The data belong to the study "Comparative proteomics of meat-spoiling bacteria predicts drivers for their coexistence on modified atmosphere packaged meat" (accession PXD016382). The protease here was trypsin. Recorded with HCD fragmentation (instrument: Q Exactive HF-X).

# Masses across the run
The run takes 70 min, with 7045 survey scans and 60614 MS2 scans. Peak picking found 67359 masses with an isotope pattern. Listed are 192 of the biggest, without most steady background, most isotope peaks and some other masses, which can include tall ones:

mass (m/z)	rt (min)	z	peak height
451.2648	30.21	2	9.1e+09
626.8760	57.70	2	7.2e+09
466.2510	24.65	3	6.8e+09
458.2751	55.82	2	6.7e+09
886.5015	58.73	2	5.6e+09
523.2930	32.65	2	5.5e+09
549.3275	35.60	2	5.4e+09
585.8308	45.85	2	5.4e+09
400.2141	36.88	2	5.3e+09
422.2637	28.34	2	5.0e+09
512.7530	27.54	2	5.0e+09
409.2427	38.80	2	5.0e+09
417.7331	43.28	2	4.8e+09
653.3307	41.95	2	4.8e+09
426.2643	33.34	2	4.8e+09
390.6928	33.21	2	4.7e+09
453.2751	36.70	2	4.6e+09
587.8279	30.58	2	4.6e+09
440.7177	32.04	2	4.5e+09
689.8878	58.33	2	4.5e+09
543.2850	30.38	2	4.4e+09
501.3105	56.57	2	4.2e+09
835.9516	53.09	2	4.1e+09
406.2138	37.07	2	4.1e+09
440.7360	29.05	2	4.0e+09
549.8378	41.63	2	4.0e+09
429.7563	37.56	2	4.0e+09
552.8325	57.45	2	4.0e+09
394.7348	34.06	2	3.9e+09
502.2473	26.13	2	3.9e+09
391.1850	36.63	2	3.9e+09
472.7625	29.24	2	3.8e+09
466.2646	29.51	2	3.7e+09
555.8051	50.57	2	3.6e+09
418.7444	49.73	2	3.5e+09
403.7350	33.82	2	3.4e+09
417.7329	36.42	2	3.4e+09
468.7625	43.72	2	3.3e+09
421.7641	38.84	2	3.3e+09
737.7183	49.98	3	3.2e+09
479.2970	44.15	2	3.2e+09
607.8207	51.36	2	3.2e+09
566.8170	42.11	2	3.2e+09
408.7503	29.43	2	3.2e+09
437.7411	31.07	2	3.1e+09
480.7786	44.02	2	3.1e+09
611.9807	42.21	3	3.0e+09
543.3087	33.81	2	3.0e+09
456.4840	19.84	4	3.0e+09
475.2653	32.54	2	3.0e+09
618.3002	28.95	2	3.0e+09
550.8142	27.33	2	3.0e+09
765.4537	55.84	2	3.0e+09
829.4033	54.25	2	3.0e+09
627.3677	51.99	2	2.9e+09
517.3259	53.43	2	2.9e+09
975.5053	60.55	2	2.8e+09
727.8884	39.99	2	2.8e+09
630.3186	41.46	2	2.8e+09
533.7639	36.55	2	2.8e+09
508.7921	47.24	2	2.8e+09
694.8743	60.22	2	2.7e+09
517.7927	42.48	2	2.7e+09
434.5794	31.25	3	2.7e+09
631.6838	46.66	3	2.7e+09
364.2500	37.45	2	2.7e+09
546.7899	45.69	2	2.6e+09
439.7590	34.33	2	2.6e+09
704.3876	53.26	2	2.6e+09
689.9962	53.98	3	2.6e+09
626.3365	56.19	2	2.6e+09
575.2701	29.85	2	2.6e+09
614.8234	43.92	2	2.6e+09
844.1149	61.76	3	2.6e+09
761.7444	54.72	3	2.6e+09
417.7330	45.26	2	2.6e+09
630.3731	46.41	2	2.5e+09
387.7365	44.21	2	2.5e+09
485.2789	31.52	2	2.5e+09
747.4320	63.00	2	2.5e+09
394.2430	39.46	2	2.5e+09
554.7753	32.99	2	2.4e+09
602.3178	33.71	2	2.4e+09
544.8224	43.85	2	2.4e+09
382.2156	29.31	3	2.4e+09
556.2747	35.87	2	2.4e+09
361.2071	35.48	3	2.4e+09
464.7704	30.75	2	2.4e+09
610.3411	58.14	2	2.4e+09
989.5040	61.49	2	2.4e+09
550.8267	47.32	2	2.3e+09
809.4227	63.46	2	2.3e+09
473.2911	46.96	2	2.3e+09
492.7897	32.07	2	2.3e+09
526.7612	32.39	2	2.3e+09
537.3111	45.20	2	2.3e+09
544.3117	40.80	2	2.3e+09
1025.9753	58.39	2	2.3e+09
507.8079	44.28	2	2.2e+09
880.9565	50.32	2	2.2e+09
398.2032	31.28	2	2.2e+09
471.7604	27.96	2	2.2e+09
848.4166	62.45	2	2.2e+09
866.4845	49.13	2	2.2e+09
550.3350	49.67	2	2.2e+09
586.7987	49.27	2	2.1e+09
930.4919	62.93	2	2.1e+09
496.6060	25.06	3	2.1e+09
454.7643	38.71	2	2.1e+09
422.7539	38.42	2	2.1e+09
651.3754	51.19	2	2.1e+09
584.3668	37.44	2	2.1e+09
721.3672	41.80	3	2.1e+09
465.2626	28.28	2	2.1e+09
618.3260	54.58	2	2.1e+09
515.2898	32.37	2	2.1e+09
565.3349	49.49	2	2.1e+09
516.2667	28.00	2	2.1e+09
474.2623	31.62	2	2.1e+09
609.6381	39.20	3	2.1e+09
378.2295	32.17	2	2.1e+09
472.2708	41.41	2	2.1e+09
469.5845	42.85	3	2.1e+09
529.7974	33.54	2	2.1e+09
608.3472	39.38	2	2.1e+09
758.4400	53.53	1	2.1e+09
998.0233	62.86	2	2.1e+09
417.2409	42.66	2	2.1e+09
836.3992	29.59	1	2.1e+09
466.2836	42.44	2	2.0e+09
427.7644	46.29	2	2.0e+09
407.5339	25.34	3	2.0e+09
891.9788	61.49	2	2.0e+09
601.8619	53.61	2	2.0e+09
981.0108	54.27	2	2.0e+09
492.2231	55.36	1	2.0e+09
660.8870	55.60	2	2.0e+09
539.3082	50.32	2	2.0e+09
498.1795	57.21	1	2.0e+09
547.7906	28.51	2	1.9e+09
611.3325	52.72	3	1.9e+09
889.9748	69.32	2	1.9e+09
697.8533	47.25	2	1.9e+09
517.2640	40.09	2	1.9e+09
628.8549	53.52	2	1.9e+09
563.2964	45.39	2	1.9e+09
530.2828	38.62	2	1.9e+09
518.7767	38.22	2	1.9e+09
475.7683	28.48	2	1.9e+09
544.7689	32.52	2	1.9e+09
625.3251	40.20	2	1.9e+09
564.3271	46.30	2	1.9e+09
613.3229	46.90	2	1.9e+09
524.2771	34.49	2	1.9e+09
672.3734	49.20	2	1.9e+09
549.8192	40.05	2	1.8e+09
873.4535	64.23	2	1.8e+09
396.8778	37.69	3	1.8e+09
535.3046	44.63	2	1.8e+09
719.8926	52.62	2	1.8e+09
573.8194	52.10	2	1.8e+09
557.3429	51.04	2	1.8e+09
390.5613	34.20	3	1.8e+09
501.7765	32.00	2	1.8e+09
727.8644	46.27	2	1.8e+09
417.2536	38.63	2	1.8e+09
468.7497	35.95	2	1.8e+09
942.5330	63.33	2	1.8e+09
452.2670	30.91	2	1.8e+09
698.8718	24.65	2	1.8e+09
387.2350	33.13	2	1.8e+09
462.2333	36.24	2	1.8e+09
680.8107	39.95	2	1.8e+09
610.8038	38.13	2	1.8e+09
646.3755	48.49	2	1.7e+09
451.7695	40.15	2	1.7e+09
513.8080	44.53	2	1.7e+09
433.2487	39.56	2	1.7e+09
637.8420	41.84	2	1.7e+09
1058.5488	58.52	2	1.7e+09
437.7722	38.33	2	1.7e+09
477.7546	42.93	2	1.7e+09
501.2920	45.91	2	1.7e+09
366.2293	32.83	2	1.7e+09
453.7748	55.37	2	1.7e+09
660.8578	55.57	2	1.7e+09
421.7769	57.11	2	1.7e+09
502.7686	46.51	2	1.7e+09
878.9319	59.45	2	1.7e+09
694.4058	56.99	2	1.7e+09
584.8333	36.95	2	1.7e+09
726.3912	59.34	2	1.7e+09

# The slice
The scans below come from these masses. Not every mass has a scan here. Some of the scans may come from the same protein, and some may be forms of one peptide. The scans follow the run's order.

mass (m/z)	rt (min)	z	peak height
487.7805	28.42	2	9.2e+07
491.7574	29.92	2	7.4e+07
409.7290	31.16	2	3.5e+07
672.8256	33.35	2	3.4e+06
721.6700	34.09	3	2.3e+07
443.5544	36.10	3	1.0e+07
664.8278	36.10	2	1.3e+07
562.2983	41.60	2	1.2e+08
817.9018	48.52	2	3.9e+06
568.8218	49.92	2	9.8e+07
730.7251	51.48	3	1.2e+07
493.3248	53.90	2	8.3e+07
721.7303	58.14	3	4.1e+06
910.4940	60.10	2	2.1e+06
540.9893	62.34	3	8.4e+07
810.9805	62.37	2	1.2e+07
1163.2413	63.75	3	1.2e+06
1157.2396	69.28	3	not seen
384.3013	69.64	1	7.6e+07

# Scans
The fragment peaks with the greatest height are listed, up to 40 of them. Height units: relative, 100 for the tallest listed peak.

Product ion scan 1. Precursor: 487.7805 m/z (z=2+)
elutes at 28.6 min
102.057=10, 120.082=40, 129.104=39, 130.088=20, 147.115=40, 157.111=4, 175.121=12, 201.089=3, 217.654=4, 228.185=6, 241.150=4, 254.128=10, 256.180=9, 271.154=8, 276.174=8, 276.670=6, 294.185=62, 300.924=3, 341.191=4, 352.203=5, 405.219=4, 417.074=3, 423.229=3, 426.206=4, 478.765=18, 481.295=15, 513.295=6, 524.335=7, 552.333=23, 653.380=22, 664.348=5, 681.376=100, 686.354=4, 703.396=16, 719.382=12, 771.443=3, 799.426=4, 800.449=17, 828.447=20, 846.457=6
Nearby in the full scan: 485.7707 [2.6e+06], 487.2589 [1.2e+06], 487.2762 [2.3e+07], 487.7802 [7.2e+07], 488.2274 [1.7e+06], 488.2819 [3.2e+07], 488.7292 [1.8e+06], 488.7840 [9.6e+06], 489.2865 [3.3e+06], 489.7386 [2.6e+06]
Assigned peaks: b6 = 681.376, y2 = 294.185, F immonium = 120.082, y1 = 147.115, y1-H2O = 129.104, b5 = 552.333, a6 = 653.380, b7 = 828.447, y1-NH3 = 130.088, a7 = 800.449, b4 = 481.295, y6 = 719.382, E immonium = 102.057, b2 = 256.180, y2-H2O = 276.174, a5 = 524.335, b5(2+) = 276.670, a2 = 228.185, b6-NH3 = 664.348, b4(2+) = 241.150, internal PQAE = 426.206, y3-H2O = 405.219, b6(2+) = 341.191, y3 = 423.229, internal AE = 201.089
Peptide call: RVPQAEFK - 0.99

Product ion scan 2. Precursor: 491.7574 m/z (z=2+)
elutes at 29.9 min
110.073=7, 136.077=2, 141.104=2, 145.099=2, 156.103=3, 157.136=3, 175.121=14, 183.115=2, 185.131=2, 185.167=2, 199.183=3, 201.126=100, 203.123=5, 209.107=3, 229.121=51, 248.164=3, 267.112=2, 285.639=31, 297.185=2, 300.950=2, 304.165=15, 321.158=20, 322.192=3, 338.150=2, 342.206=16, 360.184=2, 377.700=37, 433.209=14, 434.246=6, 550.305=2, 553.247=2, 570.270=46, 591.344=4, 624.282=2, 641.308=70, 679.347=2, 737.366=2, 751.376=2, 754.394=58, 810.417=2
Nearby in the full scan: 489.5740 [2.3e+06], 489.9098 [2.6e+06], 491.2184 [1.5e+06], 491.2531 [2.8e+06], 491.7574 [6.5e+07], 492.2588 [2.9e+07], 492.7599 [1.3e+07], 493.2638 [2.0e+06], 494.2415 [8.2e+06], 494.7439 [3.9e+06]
Assigned peaks: a2 = 201.126, y5 = 641.308, y6 = 754.394, b2 = 229.121, y4 = 570.270, y6(2+) = 377.700, y4(2+) = 285.639, y5(2+) = 321.158, b3 = 342.206, y2 = 304.165, y3 = 433.209, y1 = 175.121, H immonium = 110.073, y7(2+) = 434.246, internal LA-CO = 157.136, internal AH = 209.107, internal LAH = 322.192, y6-NH3 = 737.366, y5-NH3 = 624.282, internal HE = 267.112, b5 = 550.305, internal LA = 185.131, b6 = 679.347, y4-NH3 = 553.247, internal AHE = 338.150
Peptide call: DILAHEER - 0.99

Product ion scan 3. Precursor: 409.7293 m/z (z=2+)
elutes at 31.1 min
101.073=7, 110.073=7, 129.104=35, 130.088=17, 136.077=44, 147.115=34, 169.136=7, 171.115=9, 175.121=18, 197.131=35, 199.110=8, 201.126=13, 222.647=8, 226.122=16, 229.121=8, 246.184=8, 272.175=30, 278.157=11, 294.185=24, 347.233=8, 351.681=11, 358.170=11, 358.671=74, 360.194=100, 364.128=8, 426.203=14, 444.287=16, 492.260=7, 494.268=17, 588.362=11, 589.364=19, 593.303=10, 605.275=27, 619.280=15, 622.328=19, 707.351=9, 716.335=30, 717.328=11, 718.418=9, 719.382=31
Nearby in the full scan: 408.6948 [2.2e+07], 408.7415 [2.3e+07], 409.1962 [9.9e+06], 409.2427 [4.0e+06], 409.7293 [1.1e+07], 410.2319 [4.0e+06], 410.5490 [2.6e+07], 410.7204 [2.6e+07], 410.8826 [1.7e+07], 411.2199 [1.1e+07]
Compared with scan 1, the neutral mass is about 156.10 Da lighter. Shared peaks include that scan's y1, y2 and y6.
Assigned peaks: y6(2+) = 360.194, y1-H2O = 129.104, b2 = 197.131, y1 = 147.115, y6 = 719.382, y2 = 294.185, y5 = 622.328, y1-NH3 = 130.088, y4 = 494.268, internal PQAE = 426.203, y6-NH3(2+) = 351.681, a2 = 169.136, Q immonium = 101.073
Peptide call: VPQAEFK - 0.99

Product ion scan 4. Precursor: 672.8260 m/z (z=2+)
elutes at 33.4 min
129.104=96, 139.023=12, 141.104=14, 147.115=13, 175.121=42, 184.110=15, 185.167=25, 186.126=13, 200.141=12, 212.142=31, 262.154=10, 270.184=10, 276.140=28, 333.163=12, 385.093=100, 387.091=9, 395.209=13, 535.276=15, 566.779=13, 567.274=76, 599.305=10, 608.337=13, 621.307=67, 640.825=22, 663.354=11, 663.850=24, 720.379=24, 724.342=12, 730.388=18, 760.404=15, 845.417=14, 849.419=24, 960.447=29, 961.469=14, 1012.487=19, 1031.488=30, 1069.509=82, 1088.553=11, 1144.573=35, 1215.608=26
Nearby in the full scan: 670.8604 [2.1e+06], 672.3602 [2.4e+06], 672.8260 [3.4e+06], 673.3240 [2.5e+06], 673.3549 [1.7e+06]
Assigned peaks: y9 = 1069.509, y5 = 621.307, y1 = 175.121, b2-CH4SO = 212.142, b2 = 276.140, y7 = 849.419, y6 = 720.379, prec-CH4SO(2+) = 640.825, y8 = 1012.487, y3 = 395.209, b6 = 724.342, b3 = 333.163, y10(2+) = 599.305
Peptide call: M[+15.9949]KGYEVPEYGR - 0.99

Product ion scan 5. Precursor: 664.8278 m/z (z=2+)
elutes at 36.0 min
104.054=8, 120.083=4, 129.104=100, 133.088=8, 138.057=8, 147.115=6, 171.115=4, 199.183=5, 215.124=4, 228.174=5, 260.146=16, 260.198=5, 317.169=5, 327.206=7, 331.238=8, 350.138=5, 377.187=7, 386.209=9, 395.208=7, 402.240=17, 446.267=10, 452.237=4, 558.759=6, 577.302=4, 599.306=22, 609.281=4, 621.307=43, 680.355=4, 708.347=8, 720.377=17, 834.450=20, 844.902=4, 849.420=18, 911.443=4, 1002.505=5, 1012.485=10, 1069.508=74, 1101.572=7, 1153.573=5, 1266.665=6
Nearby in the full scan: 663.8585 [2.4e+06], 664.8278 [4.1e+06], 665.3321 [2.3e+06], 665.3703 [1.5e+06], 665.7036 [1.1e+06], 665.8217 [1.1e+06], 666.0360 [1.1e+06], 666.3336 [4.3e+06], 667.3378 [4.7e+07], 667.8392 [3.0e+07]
Against scan 4, this peptide measures about 16.00 Da lighter. Shared peaks include that scan's y3, y5, y6, y7, y8, y9 and y10(2+). Moved by the same mass: scan 4's b2 to 260.146, b3 to 317.169, b6 to 708.347.
Assigned peaks: y9 = 1069.508, y5 = 621.307, y10(2+) = 599.306, y7 = 849.420, y6 = 720.377, b2 = 260.146, y8 = 1012.485, b6 = 708.347, M immonium = 104.054, y3 = 395.208, b3 = 317.169, internal GYE = 350.138, a6 = 680.355, b5 = 609.281
Peptide call: MKGYEVPEYGR - 0.99

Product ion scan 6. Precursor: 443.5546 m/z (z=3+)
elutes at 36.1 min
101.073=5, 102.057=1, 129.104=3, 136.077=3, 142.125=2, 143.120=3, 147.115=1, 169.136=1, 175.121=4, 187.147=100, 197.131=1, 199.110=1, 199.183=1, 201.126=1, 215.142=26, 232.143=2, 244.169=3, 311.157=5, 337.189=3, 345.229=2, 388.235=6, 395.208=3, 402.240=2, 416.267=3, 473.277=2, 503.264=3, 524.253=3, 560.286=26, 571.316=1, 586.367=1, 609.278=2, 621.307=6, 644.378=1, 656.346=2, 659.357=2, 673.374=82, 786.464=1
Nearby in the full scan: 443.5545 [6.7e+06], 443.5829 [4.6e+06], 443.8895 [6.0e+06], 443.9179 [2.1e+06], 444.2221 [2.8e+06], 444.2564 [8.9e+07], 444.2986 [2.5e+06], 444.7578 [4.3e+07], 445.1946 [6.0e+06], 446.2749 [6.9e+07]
Same neutral mass as scan 5, in a different charge state and at about the same time. The peaks in common include scan 5's b5, y3 and y5.
Assigned peaks: y5 = 621.307, y5(2+) = 311.157, y1 = 175.121, Y immonium = 136.077, y3 = 395.208, y4 = 524.253, y2 = 232.143, b5 = 609.278, E immonium = 102.057
Peptide call: MKGYEVPEYGR - 0.90
Likely interfering peptide: VKVDEVGGEALGR/3 at m/z 443.58, with y3 = 345.229, y4 = 416.267, b5 = 571.316, y7 = 659.357

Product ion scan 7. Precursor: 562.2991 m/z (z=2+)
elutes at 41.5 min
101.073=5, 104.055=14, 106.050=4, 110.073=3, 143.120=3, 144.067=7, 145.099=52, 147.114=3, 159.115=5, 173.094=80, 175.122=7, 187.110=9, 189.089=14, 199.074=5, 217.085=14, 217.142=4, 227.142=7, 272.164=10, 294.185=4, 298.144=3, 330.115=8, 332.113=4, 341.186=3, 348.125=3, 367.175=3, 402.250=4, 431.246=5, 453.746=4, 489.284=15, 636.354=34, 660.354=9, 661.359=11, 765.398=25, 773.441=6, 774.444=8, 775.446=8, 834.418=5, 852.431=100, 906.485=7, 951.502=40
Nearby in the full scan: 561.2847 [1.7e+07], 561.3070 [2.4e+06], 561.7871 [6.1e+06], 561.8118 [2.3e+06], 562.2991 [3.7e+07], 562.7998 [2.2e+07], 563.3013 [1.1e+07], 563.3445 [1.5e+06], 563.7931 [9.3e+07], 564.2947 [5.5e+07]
Assigned peaks: y7 = 852.431, b2 = 173.094, a2 = 145.099, y8 = 951.502, y5 = 636.354, y6 = 765.398, y4 = 489.284, internal SE-CO = 189.089, internal SE = 217.085, b3 = 272.164, internal VS = 187.110, y1 = 175.122, internal VS-CO = 159.115, internal SE-H2O = 199.074, y7-H2O = 834.418, y3 = 402.250, b4-H2O = 341.186
Peptide call: TAVSEFSNIR - 0.99

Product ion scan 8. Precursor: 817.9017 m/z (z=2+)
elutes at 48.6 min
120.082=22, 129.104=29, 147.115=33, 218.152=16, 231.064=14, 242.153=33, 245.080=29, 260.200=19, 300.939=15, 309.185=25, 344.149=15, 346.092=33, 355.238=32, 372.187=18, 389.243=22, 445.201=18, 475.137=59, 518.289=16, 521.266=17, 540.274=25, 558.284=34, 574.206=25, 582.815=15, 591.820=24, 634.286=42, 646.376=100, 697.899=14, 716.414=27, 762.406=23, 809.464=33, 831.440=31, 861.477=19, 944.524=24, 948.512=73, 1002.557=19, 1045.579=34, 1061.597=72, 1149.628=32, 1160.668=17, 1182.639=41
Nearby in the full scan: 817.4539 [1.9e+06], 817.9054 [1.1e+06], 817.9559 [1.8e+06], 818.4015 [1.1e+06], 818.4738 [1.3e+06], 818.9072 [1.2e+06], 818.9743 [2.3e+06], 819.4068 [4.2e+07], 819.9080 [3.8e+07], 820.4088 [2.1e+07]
Assigned peaks: y9 = 948.512, y10 = 1061.597, b4 = 475.137, b3 = 346.092, y1 = 147.115, y1-H2O = 129.104, b5 = 574.206, y7 = 762.406, y8 = 861.477, y11 = 1160.668, y5 = 521.266, internal DEV = 344.149, b2 = 231.064
Peptide call: DDDEVLSVQITDGTK - 0.99

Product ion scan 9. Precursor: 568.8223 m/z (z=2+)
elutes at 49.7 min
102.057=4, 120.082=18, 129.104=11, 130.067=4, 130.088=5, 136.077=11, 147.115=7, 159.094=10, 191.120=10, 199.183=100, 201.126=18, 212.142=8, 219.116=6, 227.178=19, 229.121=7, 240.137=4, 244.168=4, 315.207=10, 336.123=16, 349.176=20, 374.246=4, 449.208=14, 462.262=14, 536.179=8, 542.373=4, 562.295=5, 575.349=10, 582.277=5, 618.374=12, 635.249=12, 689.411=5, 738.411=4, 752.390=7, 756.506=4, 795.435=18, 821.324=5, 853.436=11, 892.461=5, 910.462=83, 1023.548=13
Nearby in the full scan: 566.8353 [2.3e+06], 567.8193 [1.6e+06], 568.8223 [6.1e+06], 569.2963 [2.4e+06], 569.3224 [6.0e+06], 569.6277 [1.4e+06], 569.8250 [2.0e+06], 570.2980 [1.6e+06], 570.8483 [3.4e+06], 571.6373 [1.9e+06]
Assigned peaks: a2 = 199.183, y8 = 910.462, y3 = 349.176, b2 = 227.178, internal LS = 201.126, y7 = 795.435, internal DGY = 336.123, internal IDGY = 449.208, y4 = 462.262, y9 = 1023.548, Y immonium = 136.077, y1-H2O = 129.104, y5 = 575.349, y1 = 147.115, internal ID = 229.121, y1-NH3 = 130.088, b5 = 562.295, y8-H2O = 892.461, y6 = 738.411
Peptide call: LIDGYLLSDK - 0.99

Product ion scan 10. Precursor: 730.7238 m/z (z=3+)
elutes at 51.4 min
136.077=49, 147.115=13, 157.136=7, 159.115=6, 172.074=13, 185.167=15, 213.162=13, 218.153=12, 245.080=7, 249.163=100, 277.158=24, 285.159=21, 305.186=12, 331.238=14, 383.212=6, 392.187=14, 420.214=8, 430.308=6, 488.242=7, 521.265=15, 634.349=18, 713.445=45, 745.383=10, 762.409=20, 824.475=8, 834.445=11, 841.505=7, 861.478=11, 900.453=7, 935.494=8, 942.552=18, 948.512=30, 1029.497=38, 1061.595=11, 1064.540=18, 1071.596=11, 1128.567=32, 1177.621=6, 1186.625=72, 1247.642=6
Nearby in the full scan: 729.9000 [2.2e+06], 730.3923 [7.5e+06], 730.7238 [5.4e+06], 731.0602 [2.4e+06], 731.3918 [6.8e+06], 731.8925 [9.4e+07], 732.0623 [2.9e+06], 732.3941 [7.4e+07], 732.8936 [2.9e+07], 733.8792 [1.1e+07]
Assigned peaks: b9 = 1029.497, b10 = 1128.567, y9 = 948.512, y7 = 762.409, y6 = 634.349, y5 = 521.265, y1 = 147.115, y3 = 305.186, y8 = 861.478, y10 = 1061.595, y7-NH3 = 745.383, y4 = 420.214, a2 = 157.136, b8 = 900.453
Peptide call: ALTLRDDDEVLSVQITDGTK with an M+1 precursor - 0.99

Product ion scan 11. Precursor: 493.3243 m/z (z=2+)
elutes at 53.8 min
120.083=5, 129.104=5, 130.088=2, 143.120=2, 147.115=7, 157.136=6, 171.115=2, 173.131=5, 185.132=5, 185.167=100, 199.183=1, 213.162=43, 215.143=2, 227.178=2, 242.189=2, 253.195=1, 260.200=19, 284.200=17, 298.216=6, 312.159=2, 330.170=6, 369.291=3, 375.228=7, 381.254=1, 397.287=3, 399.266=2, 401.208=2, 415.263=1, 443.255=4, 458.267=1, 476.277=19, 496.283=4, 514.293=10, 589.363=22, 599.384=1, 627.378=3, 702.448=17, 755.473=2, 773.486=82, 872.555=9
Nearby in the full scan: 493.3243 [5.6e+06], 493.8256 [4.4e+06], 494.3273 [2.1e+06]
Assigned peaks: a2 = 185.167, y7 = 773.486, b2 = 213.162, y5 = 589.363, y4 = 476.277, y2 = 260.200, b3 = 284.200, y6 = 702.448, y8 = 872.555, y3 = 375.228, y1 = 147.115, internal ITD = 330.170, internal AL-CO = 157.136, internal ALI = 298.216, internal AL = 185.132, y1-H2O = 129.104, internal LITD = 443.255, b4 = 397.287, a4 = 369.291, internal VA = 171.115, y7-H2O = 755.473, y1-NH3 = 130.088, internal ITD-H2O = 312.159, internal ALIT = 399.266, y2-H2O = 242.189, internal LI = 227.178, internal VA-CO = 143.120, internal IT = 215.143, internal LI-CO = 199.183, y4-H2O = 458.267
Peptide call: LVALITDLK - 0.99

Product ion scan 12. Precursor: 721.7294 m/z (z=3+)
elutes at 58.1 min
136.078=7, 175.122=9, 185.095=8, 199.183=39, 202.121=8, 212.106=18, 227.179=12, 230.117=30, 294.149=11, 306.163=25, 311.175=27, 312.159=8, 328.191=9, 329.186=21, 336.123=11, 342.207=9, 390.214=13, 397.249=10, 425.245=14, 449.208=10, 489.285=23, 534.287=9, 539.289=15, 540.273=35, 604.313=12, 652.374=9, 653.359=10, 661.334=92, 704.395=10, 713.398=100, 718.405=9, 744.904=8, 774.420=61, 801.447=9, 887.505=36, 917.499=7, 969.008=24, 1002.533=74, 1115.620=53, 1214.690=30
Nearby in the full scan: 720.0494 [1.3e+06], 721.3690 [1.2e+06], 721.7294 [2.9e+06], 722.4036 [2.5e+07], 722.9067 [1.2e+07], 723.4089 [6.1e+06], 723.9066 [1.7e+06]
Assigned peaks: a2 = 199.183, y2 = 306.163, y17(2+) = 969.008, b2 = 227.179, y6 = 718.405, y14(2+) = 801.447, y1 = 175.122, b3 = 342.207, y13(2+) = 744.904, y8 = 917.499, Y immonium = 136.078
Peptide call: LIDGYLLSDKQAQAILDMR - 0.90
Likely interfering peptide: QTVIDLLGDVSQR/2 at m/z 722.40, with b2 = 230.117, b3 = 329.186, y3 = 390.214, y4 = 489.285, y5 = 604.313, y6 = 661.334, y7 = 774.420, y8 = 887.505, y9 = 1002.533, y10 = 1115.620, y11 = 1214.690

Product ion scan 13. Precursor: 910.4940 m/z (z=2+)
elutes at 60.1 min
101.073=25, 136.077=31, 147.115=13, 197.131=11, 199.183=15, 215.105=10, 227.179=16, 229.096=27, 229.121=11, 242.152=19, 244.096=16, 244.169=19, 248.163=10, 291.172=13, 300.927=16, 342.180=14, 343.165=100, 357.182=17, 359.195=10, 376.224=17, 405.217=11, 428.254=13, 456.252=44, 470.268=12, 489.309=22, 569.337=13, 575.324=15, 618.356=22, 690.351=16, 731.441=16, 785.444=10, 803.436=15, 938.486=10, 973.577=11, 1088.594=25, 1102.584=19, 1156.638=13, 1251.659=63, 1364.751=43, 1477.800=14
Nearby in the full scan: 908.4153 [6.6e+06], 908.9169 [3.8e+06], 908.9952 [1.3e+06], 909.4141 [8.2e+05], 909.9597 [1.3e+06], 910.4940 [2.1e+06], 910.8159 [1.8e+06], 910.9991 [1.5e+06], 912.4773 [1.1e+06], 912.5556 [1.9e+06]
Assigned peaks: b3 = 343.165, y10 = 1251.659, b4 = 456.252, y11 = 1364.751, Y immonium = 136.077, Q immonium = 101.073, y9 = 1088.594, y4 = 489.309, y5 = 618.356, internal QI = 242.152, internal DQI = 357.182, y3 = 376.224, y6 = 731.441, internal DQ = 244.096, internal II = 227.179, internal II-CO = 199.183, a4 = 428.254, y1 = 147.115, b5 = 569.337, internal DQII = 470.268, y8 = 973.577, b2 = 215.105, y3-NH3 = 359.195, y2 = 248.163
Peptide call: VDQIIYDELLEIQTK - 0.90

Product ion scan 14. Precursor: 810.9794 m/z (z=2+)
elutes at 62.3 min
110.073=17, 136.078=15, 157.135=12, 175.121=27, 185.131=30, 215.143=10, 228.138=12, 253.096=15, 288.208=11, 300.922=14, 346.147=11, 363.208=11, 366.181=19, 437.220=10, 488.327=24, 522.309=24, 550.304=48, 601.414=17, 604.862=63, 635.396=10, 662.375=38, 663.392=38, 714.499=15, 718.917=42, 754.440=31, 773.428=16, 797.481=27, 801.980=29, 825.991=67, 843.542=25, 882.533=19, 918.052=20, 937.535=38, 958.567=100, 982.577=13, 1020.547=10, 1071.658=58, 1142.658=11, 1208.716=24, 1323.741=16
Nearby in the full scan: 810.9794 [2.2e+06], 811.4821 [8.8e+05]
Assigned peaks: y8 = 958.567, y10(2+) = 604.862, y9 = 1071.658, b5 = 550.304, y12(2+) = 718.917, b6 = 663.392, y11(2+) = 662.375, y13(2+) = 754.440, b2 = 185.131, prec-H2O(2+) = 801.980, y1 = 175.121, y7 = 843.542, y10 = 1208.716, y4 = 488.327, a5 = 522.309, internal LDH = 366.181, H immonium = 110.073, y5 = 601.414, y11 = 1323.741, y6 = 714.499, internal DH = 253.096, a2 = 157.135, y2 = 288.208, a6 = 635.396, b9 = 1020.547, internal ALDH = 437.220
Peptide call: IALDHIDEIISIIR - 0.99

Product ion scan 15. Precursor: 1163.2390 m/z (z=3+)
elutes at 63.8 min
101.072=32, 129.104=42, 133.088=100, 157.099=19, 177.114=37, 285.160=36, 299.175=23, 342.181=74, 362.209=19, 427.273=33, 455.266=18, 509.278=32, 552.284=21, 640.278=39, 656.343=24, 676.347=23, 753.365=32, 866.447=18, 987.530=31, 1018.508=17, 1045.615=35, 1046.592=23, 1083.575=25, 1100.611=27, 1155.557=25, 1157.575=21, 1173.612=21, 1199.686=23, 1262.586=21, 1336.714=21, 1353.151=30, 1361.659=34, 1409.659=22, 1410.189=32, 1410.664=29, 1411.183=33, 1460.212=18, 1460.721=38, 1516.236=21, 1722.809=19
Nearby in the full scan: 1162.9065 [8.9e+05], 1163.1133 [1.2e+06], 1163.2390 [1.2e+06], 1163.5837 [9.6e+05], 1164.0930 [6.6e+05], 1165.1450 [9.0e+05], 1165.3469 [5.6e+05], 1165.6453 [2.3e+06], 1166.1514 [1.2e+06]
Assigned peaks: b4 = 342.181, a2 = 129.104, b3 = 285.160, a5 = 427.273, y4 = 509.278, Q immonium = 101.072, y5 = 656.343, internal QGI = 299.175, y24(2+) = 1409.659, y11 = 1336.714, b6-NH3 = 552.284, y26(2+) = 1516.236, b2 = 157.099, y3 = 362.209, b5 = 455.266
Peptide call: GVQGINVNDEDFVDQM[+15.9949]IATSTHDTLLFFTNK with an M+2 precursor - 0.85

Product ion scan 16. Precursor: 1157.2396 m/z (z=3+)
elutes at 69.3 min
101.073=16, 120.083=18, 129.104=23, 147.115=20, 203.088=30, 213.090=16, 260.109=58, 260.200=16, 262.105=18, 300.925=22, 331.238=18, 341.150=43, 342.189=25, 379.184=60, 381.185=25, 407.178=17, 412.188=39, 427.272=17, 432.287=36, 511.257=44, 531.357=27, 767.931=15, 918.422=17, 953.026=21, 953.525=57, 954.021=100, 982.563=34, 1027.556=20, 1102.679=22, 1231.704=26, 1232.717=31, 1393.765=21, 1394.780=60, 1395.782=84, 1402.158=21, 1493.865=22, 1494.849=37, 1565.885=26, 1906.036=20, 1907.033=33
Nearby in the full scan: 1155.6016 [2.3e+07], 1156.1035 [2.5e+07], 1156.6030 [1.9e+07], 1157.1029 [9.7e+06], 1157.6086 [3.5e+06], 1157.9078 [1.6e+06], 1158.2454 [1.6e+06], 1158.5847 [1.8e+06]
Assigned peaks: a2 = 129.104, y1 = 147.115, F immonium = 120.083
Peptide call: GVQGINVNDEDFVDQMIATSTHDTLLFFTNK - 0.45

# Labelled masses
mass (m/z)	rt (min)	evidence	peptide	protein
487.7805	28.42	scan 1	RVPQAEFK	gyrA
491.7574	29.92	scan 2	DILAHEER	gyrA
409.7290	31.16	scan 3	VPQAEFK	gyrA
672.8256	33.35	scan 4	M[+15.9949]KGYEVPEYGR	gyrA
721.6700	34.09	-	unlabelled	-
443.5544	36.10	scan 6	MKGYEVPEYGR	gyrA
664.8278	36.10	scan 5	MKGYEVPEYGR	gyrA
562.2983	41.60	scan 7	TAVSEFSNIR	gyrA
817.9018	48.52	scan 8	DDDEVLSVQITDGTK	gyrA
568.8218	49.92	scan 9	LIDGYLLSDK	gyrA
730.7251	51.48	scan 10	ALTLRDDDEVLSVQITDGTK with an M+1 precursor	gyrA
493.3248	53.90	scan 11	LVALITDLK	gyrA
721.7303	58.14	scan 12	LIDGYLLSDKQAQAILDMR	gyrA
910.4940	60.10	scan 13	VDQIIYDELLEIQTK	gyrA
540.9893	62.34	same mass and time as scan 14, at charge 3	IALDHIDEIISIIR	gyrA
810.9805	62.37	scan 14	IALDHIDEIISIIR	gyrA
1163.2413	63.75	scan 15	GVQGINVNDEDFVDQM[+15.9949]IATSTHDTLLFFTNK with an M+2 precursor	gyrA
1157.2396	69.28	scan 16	GVQGINVNDEDFVDQMIATSTHDTLLFFTNK (only a guess)	gyrA, if the peptide is right
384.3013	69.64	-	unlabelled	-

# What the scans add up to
- Scans 1, 2, 3, 4, 5, 6, 7, 8, 9, 10, 11, 12, 13, 14 and 15: 13 peptides of DNA gyrase subunit A (gyrA, A0ABP2B7P3). These scans cover residues 385-398, 410-428, 447-478, 518-525, 533-563, 569-579, 627-636 and 642-661 of its 851 residues. Scan 16 may belong here too.